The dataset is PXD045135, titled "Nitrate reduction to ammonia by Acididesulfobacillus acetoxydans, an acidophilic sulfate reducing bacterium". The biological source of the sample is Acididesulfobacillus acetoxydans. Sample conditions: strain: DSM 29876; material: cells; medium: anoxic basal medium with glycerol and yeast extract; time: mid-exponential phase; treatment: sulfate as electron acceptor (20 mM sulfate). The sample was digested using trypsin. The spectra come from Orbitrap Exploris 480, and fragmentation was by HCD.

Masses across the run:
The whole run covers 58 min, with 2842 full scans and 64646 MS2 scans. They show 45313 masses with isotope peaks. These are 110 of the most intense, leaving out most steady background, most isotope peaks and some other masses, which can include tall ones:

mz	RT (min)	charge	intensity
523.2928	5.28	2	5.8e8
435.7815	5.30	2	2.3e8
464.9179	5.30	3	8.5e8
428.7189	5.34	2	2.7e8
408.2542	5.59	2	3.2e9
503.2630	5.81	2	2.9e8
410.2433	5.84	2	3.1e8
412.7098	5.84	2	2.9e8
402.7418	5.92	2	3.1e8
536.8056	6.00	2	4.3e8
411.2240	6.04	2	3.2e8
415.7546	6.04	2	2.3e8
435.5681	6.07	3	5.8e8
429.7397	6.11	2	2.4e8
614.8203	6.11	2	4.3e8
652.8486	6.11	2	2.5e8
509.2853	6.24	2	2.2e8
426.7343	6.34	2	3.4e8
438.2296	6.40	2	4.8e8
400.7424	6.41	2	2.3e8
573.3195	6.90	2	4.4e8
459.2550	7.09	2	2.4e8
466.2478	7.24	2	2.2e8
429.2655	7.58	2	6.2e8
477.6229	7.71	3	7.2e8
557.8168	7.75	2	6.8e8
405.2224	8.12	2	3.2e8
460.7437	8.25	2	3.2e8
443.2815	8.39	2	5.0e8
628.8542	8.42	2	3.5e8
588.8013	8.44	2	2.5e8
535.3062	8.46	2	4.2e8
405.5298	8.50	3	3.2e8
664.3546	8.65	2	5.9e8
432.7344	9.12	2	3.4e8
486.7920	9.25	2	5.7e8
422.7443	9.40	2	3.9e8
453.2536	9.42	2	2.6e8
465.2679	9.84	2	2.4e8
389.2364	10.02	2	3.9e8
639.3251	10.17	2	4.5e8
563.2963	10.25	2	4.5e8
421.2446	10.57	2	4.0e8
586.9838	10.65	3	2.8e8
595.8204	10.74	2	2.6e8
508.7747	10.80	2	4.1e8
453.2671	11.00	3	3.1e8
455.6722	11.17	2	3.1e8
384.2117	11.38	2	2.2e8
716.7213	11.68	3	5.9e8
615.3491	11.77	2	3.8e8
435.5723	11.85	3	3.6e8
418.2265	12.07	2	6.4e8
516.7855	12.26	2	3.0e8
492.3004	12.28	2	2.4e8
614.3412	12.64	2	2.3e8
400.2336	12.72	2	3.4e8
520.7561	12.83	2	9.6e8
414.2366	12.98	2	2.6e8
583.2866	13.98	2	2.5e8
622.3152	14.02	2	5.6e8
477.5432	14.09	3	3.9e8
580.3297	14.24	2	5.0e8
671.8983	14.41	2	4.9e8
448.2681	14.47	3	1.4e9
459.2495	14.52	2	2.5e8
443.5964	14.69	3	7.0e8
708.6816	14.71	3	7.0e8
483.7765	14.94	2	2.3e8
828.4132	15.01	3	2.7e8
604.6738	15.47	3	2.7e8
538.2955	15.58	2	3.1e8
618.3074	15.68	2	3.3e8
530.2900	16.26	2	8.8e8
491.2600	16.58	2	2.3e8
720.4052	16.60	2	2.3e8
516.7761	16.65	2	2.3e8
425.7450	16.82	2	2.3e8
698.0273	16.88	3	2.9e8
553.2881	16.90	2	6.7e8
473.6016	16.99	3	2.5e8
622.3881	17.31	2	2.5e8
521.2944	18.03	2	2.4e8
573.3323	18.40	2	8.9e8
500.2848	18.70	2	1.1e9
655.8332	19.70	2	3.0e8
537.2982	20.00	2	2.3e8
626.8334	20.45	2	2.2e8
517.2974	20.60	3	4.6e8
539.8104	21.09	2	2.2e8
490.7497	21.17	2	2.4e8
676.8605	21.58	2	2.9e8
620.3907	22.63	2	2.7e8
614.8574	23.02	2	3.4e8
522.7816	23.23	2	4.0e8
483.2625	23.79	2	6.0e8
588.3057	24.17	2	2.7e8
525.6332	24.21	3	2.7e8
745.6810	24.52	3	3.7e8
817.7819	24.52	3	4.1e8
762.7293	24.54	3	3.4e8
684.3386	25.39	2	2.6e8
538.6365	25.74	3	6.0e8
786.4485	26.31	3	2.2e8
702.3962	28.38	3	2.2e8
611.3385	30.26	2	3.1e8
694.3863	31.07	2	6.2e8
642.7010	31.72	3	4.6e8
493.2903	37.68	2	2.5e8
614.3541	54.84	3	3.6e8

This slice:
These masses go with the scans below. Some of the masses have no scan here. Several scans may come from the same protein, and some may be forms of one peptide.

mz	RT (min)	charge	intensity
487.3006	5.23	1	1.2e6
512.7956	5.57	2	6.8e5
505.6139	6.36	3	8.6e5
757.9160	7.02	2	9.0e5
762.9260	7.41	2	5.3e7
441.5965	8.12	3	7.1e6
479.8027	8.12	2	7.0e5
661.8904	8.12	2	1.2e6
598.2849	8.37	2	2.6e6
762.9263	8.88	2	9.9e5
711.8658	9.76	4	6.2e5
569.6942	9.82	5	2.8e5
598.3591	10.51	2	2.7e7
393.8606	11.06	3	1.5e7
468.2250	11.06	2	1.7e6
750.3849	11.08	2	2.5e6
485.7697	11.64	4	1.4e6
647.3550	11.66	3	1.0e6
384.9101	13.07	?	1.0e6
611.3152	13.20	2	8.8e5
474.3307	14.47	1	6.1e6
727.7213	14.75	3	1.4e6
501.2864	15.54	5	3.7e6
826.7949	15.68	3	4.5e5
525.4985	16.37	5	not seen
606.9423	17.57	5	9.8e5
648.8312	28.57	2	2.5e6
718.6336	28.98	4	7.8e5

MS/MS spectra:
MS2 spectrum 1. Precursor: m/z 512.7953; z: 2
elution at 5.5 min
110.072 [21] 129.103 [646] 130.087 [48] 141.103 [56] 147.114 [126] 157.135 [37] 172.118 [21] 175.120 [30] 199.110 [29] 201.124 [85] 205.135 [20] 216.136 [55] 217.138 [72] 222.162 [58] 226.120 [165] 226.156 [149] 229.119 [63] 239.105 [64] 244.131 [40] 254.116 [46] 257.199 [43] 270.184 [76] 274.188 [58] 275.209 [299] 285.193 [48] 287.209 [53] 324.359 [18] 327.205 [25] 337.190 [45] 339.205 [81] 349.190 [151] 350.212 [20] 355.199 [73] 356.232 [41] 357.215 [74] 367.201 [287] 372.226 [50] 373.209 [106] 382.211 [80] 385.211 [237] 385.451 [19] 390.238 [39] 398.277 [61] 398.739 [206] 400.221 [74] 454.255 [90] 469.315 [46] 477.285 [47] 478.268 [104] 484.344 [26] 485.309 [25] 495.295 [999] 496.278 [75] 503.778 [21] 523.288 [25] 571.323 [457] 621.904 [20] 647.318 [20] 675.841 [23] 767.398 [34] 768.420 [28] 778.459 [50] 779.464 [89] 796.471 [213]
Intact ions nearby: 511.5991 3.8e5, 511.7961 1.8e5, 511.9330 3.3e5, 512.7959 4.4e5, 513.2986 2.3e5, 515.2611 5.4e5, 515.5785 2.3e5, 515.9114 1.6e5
Putative peptide: VEPKPAEVR, 95%
Ion assignments:
- y5, 571.323
- b7-H2O^2, 367.201
- y7, 796.471
- y7^2, 398.739
- y8-H2O^2, 454.255
- a2, 201.124
- internal-EPK, 355.199
- b2, 229.119
- y2, 274.188
- y7-H2O, 778.459
- internal-EPK-H2O, 337.190
- y1, 175.120
- internal-PKPAE, 523.288
- y6^2, 350.212

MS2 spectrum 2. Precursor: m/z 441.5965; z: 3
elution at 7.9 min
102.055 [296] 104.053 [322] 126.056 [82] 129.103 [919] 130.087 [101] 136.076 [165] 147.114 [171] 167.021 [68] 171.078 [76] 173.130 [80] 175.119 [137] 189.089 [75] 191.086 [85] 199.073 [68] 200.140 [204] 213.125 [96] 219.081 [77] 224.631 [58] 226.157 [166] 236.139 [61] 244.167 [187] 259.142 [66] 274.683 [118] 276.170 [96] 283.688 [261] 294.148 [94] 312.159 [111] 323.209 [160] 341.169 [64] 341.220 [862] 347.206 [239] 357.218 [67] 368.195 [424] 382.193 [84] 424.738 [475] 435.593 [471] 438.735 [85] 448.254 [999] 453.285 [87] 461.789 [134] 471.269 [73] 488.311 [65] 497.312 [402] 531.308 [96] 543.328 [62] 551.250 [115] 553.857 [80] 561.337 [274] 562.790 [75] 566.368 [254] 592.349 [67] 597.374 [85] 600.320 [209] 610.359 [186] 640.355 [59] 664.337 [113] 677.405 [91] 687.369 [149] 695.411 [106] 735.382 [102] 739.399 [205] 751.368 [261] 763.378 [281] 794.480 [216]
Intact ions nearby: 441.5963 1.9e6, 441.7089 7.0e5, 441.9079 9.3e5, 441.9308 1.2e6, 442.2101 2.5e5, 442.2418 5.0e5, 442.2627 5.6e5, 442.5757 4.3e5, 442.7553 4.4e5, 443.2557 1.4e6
Putative peptide: ESIAKVEPKPPK, 99%
Ion assignments:
- y1-H2O, 129.103
- y3, 341.220
- precursor-H2O^3, 435.593
- y9^2, 497.312
- a1, 102.055
- y5^2, 283.688
- y5, 566.368
- y7, 794.480
- b7-H2O, 739.399
- y2, 244.167
- b6-H2O, 610.359
- y1, 147.114
- y2-H2O, 226.157
- y3-H2O, 323.209
- y8^2, 461.789
- b3-H2O, 312.159
- y6, 695.411
- y1-NH3, 130.087
- b10-H2O^2, 531.308
- y6-H2O, 677.405
- y11^2, 597.374
- y10^2, 553.857
- a2, 189.089
- b2-H2O, 199.073
- internal-KVE, 357.218
- y9-H2O^2, 488.311
Another precursor seems to contribute: AKRDEYLTATR (3+), giving y1 175.119, b2 200.140, y2 276.170, y3 347.206, y4 448.254, b4 471.269, y5 561.337, b6 763.378

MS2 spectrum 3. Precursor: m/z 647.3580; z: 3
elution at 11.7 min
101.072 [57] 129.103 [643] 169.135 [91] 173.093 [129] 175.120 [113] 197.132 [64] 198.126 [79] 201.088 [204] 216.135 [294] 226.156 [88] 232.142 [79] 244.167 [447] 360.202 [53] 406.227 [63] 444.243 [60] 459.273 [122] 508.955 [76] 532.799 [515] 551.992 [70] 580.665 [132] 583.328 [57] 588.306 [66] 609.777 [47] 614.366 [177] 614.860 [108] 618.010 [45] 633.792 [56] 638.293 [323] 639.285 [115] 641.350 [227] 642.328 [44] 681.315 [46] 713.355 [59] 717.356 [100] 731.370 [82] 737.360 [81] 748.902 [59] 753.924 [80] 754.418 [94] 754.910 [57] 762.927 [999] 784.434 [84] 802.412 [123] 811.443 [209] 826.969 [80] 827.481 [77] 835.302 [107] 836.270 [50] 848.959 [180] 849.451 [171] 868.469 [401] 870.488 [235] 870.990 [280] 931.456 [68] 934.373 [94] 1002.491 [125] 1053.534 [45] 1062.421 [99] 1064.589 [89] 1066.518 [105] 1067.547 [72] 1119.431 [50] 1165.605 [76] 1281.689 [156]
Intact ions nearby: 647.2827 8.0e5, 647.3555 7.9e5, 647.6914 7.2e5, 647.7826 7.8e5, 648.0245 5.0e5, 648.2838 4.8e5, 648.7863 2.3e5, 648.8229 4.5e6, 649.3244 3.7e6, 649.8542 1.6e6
Putative peptide: AESKPAEVRESIAKAEPK, 90%
Ion assignments:
- y14^2, 762.927
- y1-H2O, 129.103
- y2, 244.167
- y16^2 iso1, 870.990
- y16^2, 870.488
- precursor-H2O^3, 641.350
- b2, 201.088
- b16^2, 848.959
- y11^2, 614.366
- y16^3, 580.665
- a2, 173.093
- y14-NH3^2, 754.418
- y2-H2O, 226.156
- b15^2, 784.434
- y15^2, 826.969
- y14-H2O^2, 753.924
- y4, 444.243
- b14^2, 748.902
- b7, 713.355

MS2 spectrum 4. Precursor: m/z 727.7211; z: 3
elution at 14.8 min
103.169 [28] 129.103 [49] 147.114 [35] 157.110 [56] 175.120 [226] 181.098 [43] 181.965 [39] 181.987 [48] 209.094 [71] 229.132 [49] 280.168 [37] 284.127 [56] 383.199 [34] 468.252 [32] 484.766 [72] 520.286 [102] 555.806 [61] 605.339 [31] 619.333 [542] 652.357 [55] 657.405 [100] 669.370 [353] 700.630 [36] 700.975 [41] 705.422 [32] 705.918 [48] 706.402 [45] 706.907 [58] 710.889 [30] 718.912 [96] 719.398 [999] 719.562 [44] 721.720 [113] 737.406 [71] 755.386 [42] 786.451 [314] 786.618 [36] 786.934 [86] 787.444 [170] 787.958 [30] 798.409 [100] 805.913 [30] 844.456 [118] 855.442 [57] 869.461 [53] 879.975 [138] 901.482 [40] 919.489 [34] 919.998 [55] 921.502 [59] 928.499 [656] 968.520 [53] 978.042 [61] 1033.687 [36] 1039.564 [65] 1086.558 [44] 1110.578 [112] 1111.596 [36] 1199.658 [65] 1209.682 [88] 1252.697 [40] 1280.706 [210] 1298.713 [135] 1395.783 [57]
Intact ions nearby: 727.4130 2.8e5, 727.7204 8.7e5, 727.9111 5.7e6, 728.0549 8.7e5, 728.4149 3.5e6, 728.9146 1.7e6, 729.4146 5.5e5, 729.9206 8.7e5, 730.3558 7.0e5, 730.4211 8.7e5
Putative peptide: EPVPADVGREPLSTEKETVK, 90%
Ion assignments:
- y17^2, 928.499
- y17^3, 619.333
- y16^2, 879.975
- y15^2, 844.456
- precursor-H2O^3, 721.720
- y14^2, 786.934
- y13^2, 737.406
- b2-H2O, 209.094
- y18^2, 978.042
- y8, 921.502
- internal-PAD, 284.127
- y18^3, 652.357
- y17-NH3^2, 919.998
- y1-H2O, 129.103
- y1, 147.114
- internal-VPAD, 383.199
- y17-H2O^2, 919.489
Another precursor seems to contribute: RVIGQDEAVAAVAR (2+), giving y1 175.120, b6 669.370, y8 786.451, b8 869.461, y9 901.482, b9 968.520, b10 1039.564, y11 1086.558, b13 1280.706, y13 1298.713

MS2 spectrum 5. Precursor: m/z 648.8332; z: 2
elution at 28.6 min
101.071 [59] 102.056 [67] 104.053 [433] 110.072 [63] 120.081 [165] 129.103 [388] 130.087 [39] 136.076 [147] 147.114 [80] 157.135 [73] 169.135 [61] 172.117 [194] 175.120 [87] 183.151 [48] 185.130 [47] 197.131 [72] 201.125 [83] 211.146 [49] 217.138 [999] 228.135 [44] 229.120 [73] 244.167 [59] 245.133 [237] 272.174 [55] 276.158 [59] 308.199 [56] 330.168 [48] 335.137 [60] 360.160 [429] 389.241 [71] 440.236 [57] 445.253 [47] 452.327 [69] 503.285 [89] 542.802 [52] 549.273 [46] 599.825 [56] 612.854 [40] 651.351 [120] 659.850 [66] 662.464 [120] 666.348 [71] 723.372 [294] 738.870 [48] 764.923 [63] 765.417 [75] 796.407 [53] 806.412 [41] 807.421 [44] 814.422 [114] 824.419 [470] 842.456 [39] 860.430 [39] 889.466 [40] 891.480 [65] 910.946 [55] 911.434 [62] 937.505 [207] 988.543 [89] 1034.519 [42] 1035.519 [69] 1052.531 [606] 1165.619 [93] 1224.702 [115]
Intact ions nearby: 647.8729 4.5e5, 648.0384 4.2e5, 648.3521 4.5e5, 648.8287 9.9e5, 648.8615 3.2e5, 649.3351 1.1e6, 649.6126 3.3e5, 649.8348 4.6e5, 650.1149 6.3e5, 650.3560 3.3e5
Putative peptide: MLDLTGYNLEK, 99%
Ion assignments:
- a2, 217.138
- y9, 1052.531
- y7, 824.419
- immonium M, 104.053
- b3, 360.160
- y1-H2O, 129.103
- y6, 723.372
- b2, 245.133
- y8, 937.505
- immonium Y, 136.076
- y10, 1165.619
- y4, 503.285
- internal-LD-CO, 201.125
- y1, 147.114
- internal-LD, 229.120
- y5, 666.348
- y3, 389.241
- immonium E, 102.056
- internal-GYN, 335.137
- y2, 276.158
- internal-DLT, 330.168
- internal-NL, 228.135
- y9-H2O, 1034.519
- y7-H2O, 806.412
- y1-NH3, 130.087

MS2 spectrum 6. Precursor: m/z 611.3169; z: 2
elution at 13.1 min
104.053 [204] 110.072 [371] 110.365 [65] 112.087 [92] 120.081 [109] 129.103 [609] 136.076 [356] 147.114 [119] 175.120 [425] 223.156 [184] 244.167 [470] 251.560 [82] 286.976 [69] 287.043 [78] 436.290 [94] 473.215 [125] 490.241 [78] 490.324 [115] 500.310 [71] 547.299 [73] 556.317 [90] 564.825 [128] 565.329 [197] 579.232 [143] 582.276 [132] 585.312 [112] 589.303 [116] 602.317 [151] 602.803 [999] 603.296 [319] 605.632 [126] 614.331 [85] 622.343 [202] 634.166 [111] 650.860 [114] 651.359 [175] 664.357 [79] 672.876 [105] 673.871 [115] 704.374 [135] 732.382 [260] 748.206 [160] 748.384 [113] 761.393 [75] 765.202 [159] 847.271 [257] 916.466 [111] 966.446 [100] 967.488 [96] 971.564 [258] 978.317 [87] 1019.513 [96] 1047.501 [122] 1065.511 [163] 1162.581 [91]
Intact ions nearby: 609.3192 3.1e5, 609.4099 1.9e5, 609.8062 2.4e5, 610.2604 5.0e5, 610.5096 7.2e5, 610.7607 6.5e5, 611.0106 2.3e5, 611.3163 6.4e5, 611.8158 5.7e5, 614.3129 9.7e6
Putative peptide: RVTNNFPSMR, 99%
Ion assignments:
- precursor-NH3^2, 602.803
- y1, 175.120
- b6, 732.382
- immonium M, 104.053
- y9, 1065.511
- precursor-H2O^2, 602.317
- y4-NH3, 473.215
- b9, 1047.501
- b5, 585.312
- b8, 916.466
- immonium F, 120.081
- y8, 966.446
- a9, 1019.513
- immonium R-NH3, 112.087
- y4, 490.241

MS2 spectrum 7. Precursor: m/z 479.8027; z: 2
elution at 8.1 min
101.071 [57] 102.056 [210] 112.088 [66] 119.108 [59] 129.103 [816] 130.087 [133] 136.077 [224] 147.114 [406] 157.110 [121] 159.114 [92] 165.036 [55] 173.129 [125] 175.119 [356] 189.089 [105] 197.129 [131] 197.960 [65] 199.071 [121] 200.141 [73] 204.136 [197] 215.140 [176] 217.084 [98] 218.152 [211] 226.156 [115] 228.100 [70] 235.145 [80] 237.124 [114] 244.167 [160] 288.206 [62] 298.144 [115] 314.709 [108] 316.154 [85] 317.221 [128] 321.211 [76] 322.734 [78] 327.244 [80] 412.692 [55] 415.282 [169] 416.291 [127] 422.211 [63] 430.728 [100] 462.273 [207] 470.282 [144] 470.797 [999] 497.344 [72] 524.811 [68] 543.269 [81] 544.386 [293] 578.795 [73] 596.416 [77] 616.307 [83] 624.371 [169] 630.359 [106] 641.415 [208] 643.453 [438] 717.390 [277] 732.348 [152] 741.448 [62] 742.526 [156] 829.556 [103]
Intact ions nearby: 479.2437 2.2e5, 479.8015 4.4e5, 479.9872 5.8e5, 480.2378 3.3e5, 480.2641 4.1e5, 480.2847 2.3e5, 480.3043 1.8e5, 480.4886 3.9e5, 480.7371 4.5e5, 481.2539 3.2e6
Putative peptide: ESVVKVVAK, 99%
Ion assignments:
- precursor-H2O^2, 470.797
- y1-H2O, 129.103
- y6, 643.453
- y1, 147.114
- y5, 544.386
- y2, 218.152
- a1, 102.056
- y8^2, 415.282
- b6-H2O, 624.371
- y7, 742.526
- y1-NH3, 130.087
- y3, 317.221
- y4, 416.291
- b2-H2O, 199.071
- b3-H2O, 298.144
- a2, 189.089
- y8, 829.556
- b2, 217.084
- b3, 316.154
- internal-VVK, 327.244
- y2-H2O, 200.141
- b7, 741.448

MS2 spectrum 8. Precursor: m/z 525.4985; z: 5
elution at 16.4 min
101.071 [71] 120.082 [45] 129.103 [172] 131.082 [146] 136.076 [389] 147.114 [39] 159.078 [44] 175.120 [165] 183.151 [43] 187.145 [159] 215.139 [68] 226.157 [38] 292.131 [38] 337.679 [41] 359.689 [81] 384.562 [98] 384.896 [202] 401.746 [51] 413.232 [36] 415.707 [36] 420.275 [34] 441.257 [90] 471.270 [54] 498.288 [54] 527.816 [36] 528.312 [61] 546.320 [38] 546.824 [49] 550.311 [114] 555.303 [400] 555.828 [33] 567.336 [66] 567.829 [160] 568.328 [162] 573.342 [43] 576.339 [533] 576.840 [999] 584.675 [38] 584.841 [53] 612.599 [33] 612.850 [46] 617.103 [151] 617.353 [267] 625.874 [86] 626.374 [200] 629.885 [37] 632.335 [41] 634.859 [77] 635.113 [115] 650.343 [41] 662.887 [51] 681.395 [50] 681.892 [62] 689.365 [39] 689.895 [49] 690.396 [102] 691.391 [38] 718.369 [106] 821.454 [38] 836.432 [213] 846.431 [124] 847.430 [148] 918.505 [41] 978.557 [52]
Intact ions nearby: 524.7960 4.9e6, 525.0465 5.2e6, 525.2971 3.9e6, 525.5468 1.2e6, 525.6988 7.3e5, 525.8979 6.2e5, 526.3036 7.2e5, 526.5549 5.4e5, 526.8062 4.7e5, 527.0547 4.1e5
Putative peptide: SAEVRESIAKVEPKPAEVRESIAK, 90%
Ion assignments:
- y1-H2O, 129.103
- a2, 131.082
- y10^2, 550.311
- y12^2, 662.887
- y7^2, 401.746
- b2, 159.078
- y1, 147.114
- y16^3, 584.675
Another precursor seems to contribute: RVGGANYQVPIEVRPERR (4+), giving y1 175.120, b5 441.257, b6 555.303, b7 718.369, b8 846.431

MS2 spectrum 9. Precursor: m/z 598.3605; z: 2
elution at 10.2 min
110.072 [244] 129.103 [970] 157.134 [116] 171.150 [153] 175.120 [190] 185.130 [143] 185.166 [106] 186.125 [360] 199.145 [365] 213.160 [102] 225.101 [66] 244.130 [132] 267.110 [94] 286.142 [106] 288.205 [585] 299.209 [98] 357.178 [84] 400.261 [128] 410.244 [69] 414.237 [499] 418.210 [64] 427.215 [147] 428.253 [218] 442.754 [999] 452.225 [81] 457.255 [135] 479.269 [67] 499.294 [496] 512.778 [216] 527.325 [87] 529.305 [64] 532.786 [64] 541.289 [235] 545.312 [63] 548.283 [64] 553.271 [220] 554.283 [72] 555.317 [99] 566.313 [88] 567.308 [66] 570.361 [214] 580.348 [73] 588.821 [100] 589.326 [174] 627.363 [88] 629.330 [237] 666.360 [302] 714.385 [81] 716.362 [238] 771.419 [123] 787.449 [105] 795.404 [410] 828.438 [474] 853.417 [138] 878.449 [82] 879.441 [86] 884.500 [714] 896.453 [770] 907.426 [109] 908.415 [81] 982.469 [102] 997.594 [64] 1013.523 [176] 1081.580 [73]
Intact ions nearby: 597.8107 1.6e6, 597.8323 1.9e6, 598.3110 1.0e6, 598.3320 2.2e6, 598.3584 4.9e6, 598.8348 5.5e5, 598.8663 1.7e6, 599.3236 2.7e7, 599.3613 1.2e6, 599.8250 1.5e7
Putative peptide: VVLPGGKTPATR, 90%
Ion assignments:
- y9^2, 442.754
- y9, 884.500
- y10^2, 499.294
- b2, 199.145
- y1, 175.120
- a2, 171.150
- y8, 787.449
- y10, 997.594
- y5, 545.312
Another precursor seems to contribute: VLEHSPEDIR (2+), giving b2 213.160, y2 288.205, y5 629.330, y6 716.362, y7 853.417, b8 907.426, y8 982.469

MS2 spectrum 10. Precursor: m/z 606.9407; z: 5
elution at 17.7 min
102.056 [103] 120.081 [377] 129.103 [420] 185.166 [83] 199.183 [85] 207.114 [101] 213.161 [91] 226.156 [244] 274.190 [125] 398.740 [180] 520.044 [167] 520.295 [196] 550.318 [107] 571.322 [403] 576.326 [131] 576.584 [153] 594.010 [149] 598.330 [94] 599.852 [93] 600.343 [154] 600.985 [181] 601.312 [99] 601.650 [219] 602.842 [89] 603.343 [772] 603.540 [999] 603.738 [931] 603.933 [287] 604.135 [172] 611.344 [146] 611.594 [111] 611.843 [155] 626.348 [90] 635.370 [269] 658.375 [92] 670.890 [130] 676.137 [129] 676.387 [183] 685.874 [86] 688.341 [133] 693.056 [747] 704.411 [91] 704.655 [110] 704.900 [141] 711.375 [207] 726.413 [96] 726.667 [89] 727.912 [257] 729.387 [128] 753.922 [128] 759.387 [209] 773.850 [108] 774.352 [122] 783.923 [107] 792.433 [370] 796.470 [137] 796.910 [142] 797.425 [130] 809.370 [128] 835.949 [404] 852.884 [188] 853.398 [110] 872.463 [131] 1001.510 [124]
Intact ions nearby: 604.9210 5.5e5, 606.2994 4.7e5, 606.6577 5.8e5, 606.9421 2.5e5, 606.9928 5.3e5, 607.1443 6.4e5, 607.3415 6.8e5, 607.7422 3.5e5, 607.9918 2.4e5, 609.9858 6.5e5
Putative peptide: ESIAKAEPKPAEVRESIAKAEPKPAEVR, 90%
Ion assignments:
- precursor-NH3^5, 603.540
- precursor-NH3^5 iso1, 603.738
- precursor-H2O^5, 603.343
- y19^3, 693.056
- y5, 571.322
- precursor-NH3^5 iso2, 603.933
- b7-H2O, 711.375
- y7^2, 398.740
- precursor-NH3^5 iso3, 604.135
- b6, 600.343
- y16^3, 594.010
- y7, 796.470
- b14^2, 753.922
- b7, 729.387
- y2, 274.190
- a1, 102.056

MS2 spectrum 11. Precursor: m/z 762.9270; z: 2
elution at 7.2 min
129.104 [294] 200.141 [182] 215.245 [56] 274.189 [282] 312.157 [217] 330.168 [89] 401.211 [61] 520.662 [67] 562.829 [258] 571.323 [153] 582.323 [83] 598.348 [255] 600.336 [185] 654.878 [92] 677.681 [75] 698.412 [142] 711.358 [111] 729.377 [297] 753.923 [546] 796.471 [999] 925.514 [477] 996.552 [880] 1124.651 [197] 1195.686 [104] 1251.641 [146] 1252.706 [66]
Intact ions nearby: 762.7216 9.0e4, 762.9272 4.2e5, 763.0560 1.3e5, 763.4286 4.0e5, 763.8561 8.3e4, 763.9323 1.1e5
Compared with scan 10, the neutral mass is about 1505.83 Da lighter. The peaks in common include that scan's b6, b7, y2, y5 and y7.
Putative peptide: ESIAKAEPKPAEVR, 99%
Ion assignments:
- y7, 796.471
- y9, 996.552
- precursor-H2O^2, 753.923
- y8, 925.514
- b7, 729.377
- y2, 274.189
- y10^2, 562.829
- y11^2, 598.348
- b3-H2O, 312.157
- y10, 1124.651
- b6, 600.336
- internal-AK, 200.141
- y5, 571.323
- y13^2, 698.412
- y11, 1195.686
- b3, 330.168
- b6-H2O, 582.323
- b4, 401.211

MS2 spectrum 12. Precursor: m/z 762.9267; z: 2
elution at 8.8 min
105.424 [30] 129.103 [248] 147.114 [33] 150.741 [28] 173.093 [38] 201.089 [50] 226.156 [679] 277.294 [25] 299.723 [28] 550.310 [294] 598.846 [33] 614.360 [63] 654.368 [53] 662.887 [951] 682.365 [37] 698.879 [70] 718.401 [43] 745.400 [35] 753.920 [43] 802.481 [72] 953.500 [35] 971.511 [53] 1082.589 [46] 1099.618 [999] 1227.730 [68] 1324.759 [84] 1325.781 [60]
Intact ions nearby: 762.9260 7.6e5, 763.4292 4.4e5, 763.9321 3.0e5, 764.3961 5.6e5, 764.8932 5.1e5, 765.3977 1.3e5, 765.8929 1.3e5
Putative peptide: AEPKPAEVRESIAK, 90%
Ion assignments:
- y10, 1099.618
- y12^2, 662.887
- internal-PK, 226.156
- y10^2, 550.310
- y1-H2O, 129.103
- y12, 1324.759
- y7, 802.481
- y11^2, 614.360
- y12-NH3^2, 654.368
- b2, 201.089
- y10-NH3, 1082.589
- y13-H2O^2, 718.401
- precursor-H2O^2, 753.920
- a2, 173.093
- y1, 147.114

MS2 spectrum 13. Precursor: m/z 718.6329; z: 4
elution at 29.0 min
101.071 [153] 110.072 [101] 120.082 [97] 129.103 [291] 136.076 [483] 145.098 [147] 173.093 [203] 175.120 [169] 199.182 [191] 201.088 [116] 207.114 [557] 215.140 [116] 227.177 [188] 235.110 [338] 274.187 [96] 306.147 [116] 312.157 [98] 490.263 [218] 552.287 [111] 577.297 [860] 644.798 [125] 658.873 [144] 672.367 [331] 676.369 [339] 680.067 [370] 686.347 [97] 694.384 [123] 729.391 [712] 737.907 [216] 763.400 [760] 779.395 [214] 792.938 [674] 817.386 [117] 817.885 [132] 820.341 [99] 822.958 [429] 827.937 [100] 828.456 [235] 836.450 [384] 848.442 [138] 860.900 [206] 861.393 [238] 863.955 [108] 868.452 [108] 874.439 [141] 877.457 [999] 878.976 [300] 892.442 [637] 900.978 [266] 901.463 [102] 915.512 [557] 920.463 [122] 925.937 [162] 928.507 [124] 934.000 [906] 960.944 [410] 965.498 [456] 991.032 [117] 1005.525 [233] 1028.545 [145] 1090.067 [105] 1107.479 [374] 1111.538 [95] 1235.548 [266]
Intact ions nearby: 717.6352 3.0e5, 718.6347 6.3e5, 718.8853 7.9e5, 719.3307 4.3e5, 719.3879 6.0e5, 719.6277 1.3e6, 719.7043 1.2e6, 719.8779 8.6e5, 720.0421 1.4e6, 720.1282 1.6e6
Putative peptide: TAASDDGKTAATKIEPPVILESVSSEVR, 90%
Ion assignments:
- b18^2, 877.457
- b19^2, 934.000
- y5, 577.297
- y7, 763.400
- y8, 892.442
- y6, 676.369
- y9, 1005.525
- y4, 490.263
- b16^2, 779.395
- b2, 173.093
- y1, 175.120
- a2, 145.098
- y8-H2O, 874.439
- b17^3, 552.287
- b18-H2O^2, 868.452
- b22-NH3^2, 1090.067
- y2, 274.187

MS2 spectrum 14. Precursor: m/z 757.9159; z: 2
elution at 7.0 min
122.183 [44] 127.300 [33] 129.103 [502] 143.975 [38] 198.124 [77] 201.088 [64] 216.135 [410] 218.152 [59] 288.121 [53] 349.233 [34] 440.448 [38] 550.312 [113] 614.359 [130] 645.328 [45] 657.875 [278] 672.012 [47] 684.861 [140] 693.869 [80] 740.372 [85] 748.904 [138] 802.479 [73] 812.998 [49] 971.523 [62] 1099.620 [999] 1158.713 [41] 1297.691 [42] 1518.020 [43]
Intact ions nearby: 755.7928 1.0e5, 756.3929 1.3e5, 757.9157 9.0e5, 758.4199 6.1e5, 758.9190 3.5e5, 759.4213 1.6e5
Against scan 3, this peptide measures about 425.23 Da lighter. The peaks in common include that scan's b2. Moved by the same mass, divided by the ion's charge: that scan's b7 to 288.121 (b3 here), y14^2 to 550.312 (y10^2 here), y15^2 to 614.359 (y11^2 here), y16^2 to 657.875 (y12^2 here).
Putative peptide: AESKPAEVRESIAK, 90%
Ion assignments:
- y10, 1099.620
- y1-H2O, 129.103
- internal-SK, 216.135
- y12^2, 657.875
- b13^2, 684.861
- precursor-H2O^2, 748.904
- y11^2, 614.359
- y10^2, 550.312
- internal-SK-H2O, 198.124
- y7, 802.479
- b2, 201.088
- y2, 218.152
- b3, 288.121
- b12, 1297.691

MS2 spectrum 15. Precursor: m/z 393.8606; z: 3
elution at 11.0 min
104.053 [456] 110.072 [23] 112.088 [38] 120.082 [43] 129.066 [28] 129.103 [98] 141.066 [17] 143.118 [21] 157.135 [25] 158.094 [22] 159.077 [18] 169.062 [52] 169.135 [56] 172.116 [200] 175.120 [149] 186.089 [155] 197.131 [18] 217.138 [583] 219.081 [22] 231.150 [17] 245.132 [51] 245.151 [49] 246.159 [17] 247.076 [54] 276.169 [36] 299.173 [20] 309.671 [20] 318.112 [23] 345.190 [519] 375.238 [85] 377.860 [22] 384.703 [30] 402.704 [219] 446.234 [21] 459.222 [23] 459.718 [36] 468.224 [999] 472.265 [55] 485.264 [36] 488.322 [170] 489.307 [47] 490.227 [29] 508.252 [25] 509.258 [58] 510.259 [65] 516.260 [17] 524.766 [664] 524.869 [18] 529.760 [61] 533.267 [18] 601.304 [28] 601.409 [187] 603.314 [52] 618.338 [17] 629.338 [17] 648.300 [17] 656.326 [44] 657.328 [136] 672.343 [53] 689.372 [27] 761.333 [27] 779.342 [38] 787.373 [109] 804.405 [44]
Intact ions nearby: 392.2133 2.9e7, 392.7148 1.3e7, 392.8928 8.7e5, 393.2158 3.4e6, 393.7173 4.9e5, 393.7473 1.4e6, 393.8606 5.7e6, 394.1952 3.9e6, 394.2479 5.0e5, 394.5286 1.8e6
Putative peptide: MLMDAETGRR, 99%
Ion assignments:
- y8^2, 468.224
- y9^2, 524.766
- a2, 217.138
- y6^2, 345.190
- immonium M, 104.053
- y7^2, 402.704
- y1, 175.120
- y7-NH3, 787.373
- y4-NH3, 472.265
- internal-MD, 247.076
- y6-NH3, 672.343
- b2, 245.132
- y4^2, 245.151
- y7, 804.405
- immonium R-NH3, 112.088
- y5-NH3, 601.304
- y6, 689.372
- y8-H2O^2, 459.222
- internal-MDA, 318.112
- y1-NH3, 158.094
- internal-MD-CO, 219.081
- y5^2, 309.671
- internal-TG, 159.077
- internal-TG-H2O, 141.066
- y5, 618.338

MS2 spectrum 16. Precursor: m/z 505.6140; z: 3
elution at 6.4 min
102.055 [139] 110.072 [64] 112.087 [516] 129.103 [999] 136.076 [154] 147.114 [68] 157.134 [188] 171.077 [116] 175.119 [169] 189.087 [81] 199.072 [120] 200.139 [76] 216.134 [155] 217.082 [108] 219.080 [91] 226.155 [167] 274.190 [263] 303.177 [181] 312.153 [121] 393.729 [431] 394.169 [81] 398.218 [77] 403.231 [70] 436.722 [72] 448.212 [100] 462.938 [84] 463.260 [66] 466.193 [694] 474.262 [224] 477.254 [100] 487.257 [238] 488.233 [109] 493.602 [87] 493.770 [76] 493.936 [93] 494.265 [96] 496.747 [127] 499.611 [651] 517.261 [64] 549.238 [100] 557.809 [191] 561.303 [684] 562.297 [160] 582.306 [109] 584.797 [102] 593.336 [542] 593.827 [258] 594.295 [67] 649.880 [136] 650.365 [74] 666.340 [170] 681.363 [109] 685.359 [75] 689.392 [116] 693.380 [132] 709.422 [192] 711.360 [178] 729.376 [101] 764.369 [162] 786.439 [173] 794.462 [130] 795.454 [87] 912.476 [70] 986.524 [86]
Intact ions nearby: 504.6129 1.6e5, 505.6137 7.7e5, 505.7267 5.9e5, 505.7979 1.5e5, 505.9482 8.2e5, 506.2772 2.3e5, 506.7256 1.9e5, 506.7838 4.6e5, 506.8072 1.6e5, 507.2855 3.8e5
Putative peptide: ESIAKAEPKSAEVR, 99%
Ion assignments:
- y5, 561.303
- precursor-H2O^3, 499.611
- y11^2, 593.336
- immonium R-NH3, 112.087
- y7^2, 393.729
- y2, 274.190
- y4, 474.262
- y10^2, 557.809
- b7-H2O, 711.360
- y7, 786.439
- y1, 175.119
- internal-PK, 226.155
- internal-KS, 216.134
- a1, 102.055
- y12^2, 649.880
- y13^2, 693.380
- b3-H2O, 312.153
- b2-H2O, 199.072
- y6, 689.392
- b2, 217.082
- b7, 729.376
- y9, 986.524
- a2, 189.087
- y9^2, 493.770
- internal-AK, 200.139
- y3, 403.231

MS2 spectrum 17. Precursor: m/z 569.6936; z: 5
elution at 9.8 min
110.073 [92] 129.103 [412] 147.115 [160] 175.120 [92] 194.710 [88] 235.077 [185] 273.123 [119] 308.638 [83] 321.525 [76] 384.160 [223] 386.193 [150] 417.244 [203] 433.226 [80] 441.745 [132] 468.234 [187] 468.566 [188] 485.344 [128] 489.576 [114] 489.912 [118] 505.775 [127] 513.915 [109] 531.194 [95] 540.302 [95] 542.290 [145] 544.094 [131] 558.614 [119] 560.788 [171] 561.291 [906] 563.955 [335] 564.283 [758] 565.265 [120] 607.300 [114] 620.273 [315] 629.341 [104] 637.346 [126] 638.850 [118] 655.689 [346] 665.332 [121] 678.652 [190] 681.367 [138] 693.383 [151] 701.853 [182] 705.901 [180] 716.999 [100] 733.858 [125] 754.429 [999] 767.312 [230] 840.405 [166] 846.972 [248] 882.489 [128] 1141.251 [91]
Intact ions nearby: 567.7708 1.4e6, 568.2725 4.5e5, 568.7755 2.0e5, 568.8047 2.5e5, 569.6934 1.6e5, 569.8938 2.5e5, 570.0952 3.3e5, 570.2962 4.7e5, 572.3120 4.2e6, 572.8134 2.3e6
Putative peptide: SM(+15.99)ITGNM(+15.99)IGGSAGQPPKKDEAAGEPLKK, 90%
Ion assignments:
- y14^2, 754.429
- y1-H2O, 129.103
- y20^3, 655.689
- b6, 620.273
- y16^2, 846.972
- b7, 767.312
- b2, 235.077
- y13^2, 705.901
- y1, 147.115
- y21^3, 693.383
- y17^2, 882.489
- y4, 485.344
- internal-TGN, 273.123

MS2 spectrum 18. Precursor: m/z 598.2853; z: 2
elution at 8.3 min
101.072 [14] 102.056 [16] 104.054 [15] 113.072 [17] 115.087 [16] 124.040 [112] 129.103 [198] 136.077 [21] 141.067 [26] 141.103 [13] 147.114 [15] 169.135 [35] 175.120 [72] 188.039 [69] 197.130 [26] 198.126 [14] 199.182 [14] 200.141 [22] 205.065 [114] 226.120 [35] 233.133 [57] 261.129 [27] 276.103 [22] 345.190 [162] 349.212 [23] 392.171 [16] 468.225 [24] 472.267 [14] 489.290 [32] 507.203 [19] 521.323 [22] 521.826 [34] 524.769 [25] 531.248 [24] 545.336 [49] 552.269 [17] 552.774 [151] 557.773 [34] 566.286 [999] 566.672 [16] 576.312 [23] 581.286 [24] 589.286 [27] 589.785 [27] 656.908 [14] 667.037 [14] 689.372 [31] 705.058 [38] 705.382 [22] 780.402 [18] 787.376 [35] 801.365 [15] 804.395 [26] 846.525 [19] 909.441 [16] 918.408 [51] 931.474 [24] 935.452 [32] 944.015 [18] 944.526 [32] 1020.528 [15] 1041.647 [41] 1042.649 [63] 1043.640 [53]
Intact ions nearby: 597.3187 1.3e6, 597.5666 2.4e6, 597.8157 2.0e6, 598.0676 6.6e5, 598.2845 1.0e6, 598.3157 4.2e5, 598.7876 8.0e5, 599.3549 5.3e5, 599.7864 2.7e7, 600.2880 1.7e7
Relative to scan 15, this peptide measures about 16.00 Da heavier. Shared peaks include that scan's y1, y6, y6^2, y7, y8^2 and y9^2. Shifted by that mass: that scan's b2 to 261.129.
Putative peptide: M(+15.99)LMDAETGRR, 99%
Ion assignments:
- precursor-CH4SO^2, 566.286
- y6^2, 345.190
- y1, 175.120
- a2, 233.133
- y8-NH3, 918.408
- y7-NH3, 787.376
- y8, 935.452
- y4, 489.290
- y6, 689.372
- b2, 261.129
- precursor-H2O^2 iso1, 589.785
- precursor-H2O^2, 589.286
- b2-CH4SO, 197.130
- y7, 804.395
- y9^2, 524.769
- y8^2, 468.225
- b4, 507.203
- b3, 392.171
- immonium E, 102.056
- immonium M, 104.054
- y4-NH3, 472.267

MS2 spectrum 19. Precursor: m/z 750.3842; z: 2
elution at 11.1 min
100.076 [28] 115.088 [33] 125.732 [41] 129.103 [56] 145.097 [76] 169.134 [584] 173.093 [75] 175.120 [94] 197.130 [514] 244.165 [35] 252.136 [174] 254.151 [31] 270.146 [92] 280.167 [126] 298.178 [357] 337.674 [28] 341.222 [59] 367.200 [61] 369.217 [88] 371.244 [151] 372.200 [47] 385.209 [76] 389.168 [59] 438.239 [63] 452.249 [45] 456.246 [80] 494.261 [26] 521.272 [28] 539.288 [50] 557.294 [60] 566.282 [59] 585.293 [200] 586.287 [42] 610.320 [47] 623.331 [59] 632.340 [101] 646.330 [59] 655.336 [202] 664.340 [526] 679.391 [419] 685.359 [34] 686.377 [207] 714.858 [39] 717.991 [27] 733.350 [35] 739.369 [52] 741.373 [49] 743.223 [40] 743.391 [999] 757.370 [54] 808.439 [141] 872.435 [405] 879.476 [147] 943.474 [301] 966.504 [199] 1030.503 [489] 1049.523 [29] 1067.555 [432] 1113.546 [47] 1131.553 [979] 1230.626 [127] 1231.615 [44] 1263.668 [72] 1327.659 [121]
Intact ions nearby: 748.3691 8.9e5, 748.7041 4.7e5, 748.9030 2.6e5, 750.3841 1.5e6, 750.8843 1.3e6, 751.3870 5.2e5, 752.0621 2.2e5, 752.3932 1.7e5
Putative peptide: ATPVTSAEPQM(+15.99)PVR, 99%
Ion assignments:
- y6, 743.391
- y10, 1131.553
- internal-PV-CO, 169.134
- y12^2, 664.340
- internal-PV, 197.130
- y9, 1030.503
- y10-CH4SO, 1067.555
- y6-CH4SO, 679.391
- y7, 872.435
- internal-TPV, 298.178
- y8, 943.474
- y12-H2O^2, 655.336
- internal-PVTSAE, 585.293
- y9-CH4SO, 966.504
- b3-H2O, 252.136
- y3, 371.244
- y8-CH4SO, 879.476
- y7-CH4SO, 808.439
- y11, 1230.626
- internal-TPV-H2O, 280.167
- y12, 1327.659
- y12-CH4SO^2, 632.340
- y1, 175.120
- b3, 270.146
- b4, 369.217
- internal-PVTSA, 456.246
- a2, 145.097
- internal-PVTS, 385.209
- b2, 173.093
- b6, 557.294
- a4, 341.222
- y10^2, 566.282
- internal-TSAE, 389.168
- y5, 646.330
- b8, 757.370
- b8-H2O, 739.369
- b6-H2O, 539.288
- precursor-H2O^2, 741.373
- b7-H2O, 610.320
- y10-H2O, 1113.546
- b5-H2O, 452.249
- y13^2, 714.858

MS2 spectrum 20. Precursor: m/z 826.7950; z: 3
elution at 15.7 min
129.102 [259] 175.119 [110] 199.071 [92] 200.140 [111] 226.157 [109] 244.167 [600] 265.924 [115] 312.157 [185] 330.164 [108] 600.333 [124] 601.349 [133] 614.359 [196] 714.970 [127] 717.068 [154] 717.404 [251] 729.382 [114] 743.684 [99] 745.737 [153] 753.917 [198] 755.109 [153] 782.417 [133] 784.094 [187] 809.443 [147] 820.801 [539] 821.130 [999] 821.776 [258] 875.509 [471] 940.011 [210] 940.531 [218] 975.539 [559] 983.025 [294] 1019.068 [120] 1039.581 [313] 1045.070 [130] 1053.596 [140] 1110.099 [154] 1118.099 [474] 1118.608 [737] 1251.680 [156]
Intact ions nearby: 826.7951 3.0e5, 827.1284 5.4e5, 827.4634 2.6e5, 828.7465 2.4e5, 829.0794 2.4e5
Against scan 10, the neutral mass is about 552.30 Da lighter. The peaks in common include that scan's b6, b7 and b14^2. Moved by the same mass: scan 10's y7 to 244.167 (y2 here).
Putative peptide: ESIAKAEPKPAEVRESIAKAEPK, 90%
Ion assignments:
- precursor-NH3^3, 821.130
- b21^2 iso1, 1118.608
- y2, 244.167
- y18^2, 975.539
- precursor-H2O^3, 820.801
- b21^2, 1118.099
- y16^2, 875.509
- y19^2, 1039.581
- y1-H2O, 129.102
- y20^3 iso1, 717.404
- y17^2, 940.011
- b14^2, 753.917
- y11^2, 614.359
- b3-H2O, 312.157
- b12, 1251.680
- y20^3, 717.068
- b15-H2O^2, 809.443
- b20^2, 1053.596
- b20-NH3^2, 1045.070
- b6, 600.333
- b7, 729.382
- internal-AK, 200.140
- y2-H2O, 226.157
- b3, 330.164
- b2-H2O, 199.071

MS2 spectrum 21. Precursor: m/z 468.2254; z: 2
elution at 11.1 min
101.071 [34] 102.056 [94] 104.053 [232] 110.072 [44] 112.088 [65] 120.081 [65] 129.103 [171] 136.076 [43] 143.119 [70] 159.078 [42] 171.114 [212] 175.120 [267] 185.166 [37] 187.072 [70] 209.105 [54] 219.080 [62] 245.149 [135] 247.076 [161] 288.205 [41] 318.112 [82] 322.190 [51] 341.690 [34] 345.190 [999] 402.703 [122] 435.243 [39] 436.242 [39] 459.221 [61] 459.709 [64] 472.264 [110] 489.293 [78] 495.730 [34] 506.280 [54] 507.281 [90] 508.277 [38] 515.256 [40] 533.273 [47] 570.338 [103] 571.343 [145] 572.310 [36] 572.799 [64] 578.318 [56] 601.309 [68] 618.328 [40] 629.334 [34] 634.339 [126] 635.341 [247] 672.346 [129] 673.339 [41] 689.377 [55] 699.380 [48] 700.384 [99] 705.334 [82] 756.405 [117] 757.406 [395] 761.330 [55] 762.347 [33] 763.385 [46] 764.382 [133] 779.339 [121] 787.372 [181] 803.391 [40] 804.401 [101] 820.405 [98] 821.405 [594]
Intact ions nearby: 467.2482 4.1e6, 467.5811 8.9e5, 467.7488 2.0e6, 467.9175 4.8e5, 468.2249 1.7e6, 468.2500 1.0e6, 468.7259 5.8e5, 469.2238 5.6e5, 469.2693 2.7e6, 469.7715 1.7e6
Relative to scan 15, the neutral mass is about 244.12 Da lighter. The two peak together, so the shorter may have broken off the longer in the ion source. Recurring here: that scan's y1, y4^2, y6, y6^2, y7 and y7^2.
Putative peptide: MDAETGRR, 98%
Ion assignments:
- y6^2, 345.190
- y1, 175.120
- immonium M, 104.053
- y7-NH3, 787.372
- b2, 247.076
- y4^2, 245.149
- y6-NH3, 672.346
- y7^2, 402.703
- y4-NH3, 472.264
- y7, 804.401
- immonium E, 102.056
- b3, 318.112
- y4, 489.293
- internal-DA, 187.072
- y5-NH3, 601.309
- immonium R-NH3, 112.088
- precursor-NH3^2, 459.709
- a2, 219.080
- precursor-H2O^2, 459.221
- y6, 689.377
- b7, 761.330
- internal-TG, 159.078

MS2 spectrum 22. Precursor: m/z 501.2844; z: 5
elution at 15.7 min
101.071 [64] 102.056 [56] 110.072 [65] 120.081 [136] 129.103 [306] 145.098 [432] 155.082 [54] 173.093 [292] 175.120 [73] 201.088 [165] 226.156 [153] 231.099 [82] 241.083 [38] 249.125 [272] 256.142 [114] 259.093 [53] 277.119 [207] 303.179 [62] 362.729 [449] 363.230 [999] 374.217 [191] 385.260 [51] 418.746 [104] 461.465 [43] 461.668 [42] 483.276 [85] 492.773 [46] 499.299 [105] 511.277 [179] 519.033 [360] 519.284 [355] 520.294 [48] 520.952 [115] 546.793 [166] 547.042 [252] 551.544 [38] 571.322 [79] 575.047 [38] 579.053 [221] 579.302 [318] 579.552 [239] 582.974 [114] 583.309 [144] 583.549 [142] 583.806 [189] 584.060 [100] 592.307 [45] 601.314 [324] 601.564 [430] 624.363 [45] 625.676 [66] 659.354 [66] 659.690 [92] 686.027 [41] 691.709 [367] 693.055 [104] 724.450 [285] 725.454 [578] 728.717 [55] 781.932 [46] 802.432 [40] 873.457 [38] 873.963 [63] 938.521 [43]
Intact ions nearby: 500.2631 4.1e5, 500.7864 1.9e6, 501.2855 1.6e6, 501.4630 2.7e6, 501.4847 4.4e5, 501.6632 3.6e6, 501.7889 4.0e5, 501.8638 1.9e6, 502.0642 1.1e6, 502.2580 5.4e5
Putative peptide: AEPKPAEVRESIAKAEPKPAEVR, 60%; else another sequence or form, 40%
Ion assignments:
- a2, 173.093
- b2, 201.088
- y19^3, 693.055
- y5, 571.322
- y1, 175.120
- immonium E, 102.056

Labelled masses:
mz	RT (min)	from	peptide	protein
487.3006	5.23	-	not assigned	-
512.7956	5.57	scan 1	VEPKPAEVR	Beta-defensin antibiotic antimicrobial defensin beta signal defensin bd-32 defb-32 (A0A8S0W8J0)
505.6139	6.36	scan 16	ESIAKAEPKSAEVR	Beta-defensin antibiotic antimicrobial defensin beta signal defensin bd-32 defb-32 (A0A8S0W8J0)
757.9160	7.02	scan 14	AESKPAEVRESIAK	Beta-defensin antibiotic antimicrobial defensin beta signal defensin bd-32 defb-32 (A0A8S0W8J0)
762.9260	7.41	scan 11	ESIAKAEPKPAEVR	Beta-defensin antibiotic antimicrobial defensin beta signal defensin bd-32 defb-32 (A0A8S0W8J0)
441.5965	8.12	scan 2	ESIAKVEPKPPK	Beta-defensin antibiotic antimicrobial defensin beta signal defensin bd-32 defb-32 (A0A8S0W8J0)
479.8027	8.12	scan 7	ESVVKVVAK	Beta-defensin antibiotic antimicrobial defensin beta signal defensin bd-32 defb-32 (A0A8S0W8J0)
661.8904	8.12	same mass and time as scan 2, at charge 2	ESIAKVEPKPPK	Beta-defensin antibiotic antimicrobial defensin beta signal defensin bd-32 defb-32 (A0A8S0W8J0)
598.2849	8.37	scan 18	M(+15.99)LMDAETGRR	Cyclic pyranopterin phosphate synthase (A0A8S0XAG3)
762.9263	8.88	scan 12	AEPKPAEVRESIAK	Beta-defensin antibiotic antimicrobial defensin beta signal defensin bd-32 defb-32 (A0A8S0W8J0)
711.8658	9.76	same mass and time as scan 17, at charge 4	SM(+15.99)ITGNM(+15.99)IGGSAGQPPKKDEAAGEPLKK	Beta-defensin antibiotic antimicrobial defensin beta signal defensin bd-32 defb-32 (A0A8S0W8J0)
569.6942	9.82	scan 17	SM(+15.99)ITGNM(+15.99)IGGSAGQPPKKDEAAGEPLKK	Beta-defensin antibiotic antimicrobial defensin beta signal defensin bd-32 defb-32 (A0A8S0W8J0)
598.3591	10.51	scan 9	VVLPGGKTPATR	Beta-defensin antibiotic antimicrobial defensin beta signal defensin bd-32 defb-32 (A0A8S0W8J0)
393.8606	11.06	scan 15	MLMDAETGRR	Cyclic pyranopterin phosphate synthase (A0A8S0XAG3)
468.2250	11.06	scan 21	MDAETGRR	Cyclic pyranopterin phosphate synthase (A0A8S0XAG3)
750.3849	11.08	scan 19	ATPVTSAEPQM(+15.99)PVR	Beta-defensin antibiotic antimicrobial defensin beta signal defensin bd-32 defb-32 (A0A8S0W8J0)
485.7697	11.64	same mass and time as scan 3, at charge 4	AESKPAEVRESIAKAEPK	Beta-defensin antibiotic antimicrobial defensin beta signal defensin bd-32 defb-32 (A0A8S0W8J0)
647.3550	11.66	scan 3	AESKPAEVRESIAKAEPK	Beta-defensin antibiotic antimicrobial defensin beta signal defensin bd-32 defb-32 (A0A8S0W8J0)
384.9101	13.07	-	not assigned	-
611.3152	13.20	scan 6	RVTNNFPSMR	Beta-defensin antibiotic antimicrobial defensin beta signal defensin bd-32 defb-32 (A0A8S0W8J0)
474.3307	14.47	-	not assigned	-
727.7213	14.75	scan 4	EPVPADVGREPLSTEKETVK	Beta-defensin antibiotic antimicrobial defensin beta signal defensin bd-32 defb-32 (A0A8S0W8J0)
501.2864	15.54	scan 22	AEPKPAEVRESIAKAEPKPAEVR (uncertain)	Beta-defensin antibiotic antimicrobial defensin beta signal defensin bd-32 defb-32 (A0A8S0W8J0), if the peptide is right
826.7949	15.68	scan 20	ESIAKAEPKPAEVRESIAKAEPK	Beta-defensin antibiotic antimicrobial defensin beta signal defensin bd-32 defb-32 (A0A8S0W8J0)
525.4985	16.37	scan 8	SAEVRESIAKVEPKPAEVRESIAK	Beta-defensin antibiotic antimicrobial defensin beta signal defensin bd-32 defb-32 (A0A8S0W8J0)
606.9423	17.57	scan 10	ESIAKAEPKPAEVRESIAKAEPKPAEVR	Beta-defensin antibiotic antimicrobial defensin beta signal defensin bd-32 defb-32 (A0A8S0W8J0)
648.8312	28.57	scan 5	MLDLTGYNLEK	Cyclic pyranopterin phosphate synthase (A0A8S0XAG3)
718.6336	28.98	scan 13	TAASDDGKTAATKIEPPVILESVSSEVR	Beta-defensin antibiotic antimicrobial defensin beta signal defensin bd-32 defb-32 (A0A8S0W8J0)

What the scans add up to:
- Scans 1, 2, 3, 4, 6, 7, 8, 9, 10, 11, 12, 13, 14, 16, 17, 19 and 20: 17 peptides of Beta-defensin antibiotic antimicrobial defensin beta signal defensin bd-32 defb-32 (DEACI_2519, A0A8S0W8J0). These scans cover residues 78-87, 127-152, 172-199, 255-282, 288-343, 353-380, 437-448, 451-459 and 505-524 of its 630 residues. Scan 22 may belong here too.
- Scans 5, 15, 18 and 21: 3 peptides of Cyclic pyranopterin phosphate synthase (DEACI_0403, A0A8S0XAG3). These scans cover residues 1-11 and 135-144 of its 476 residues.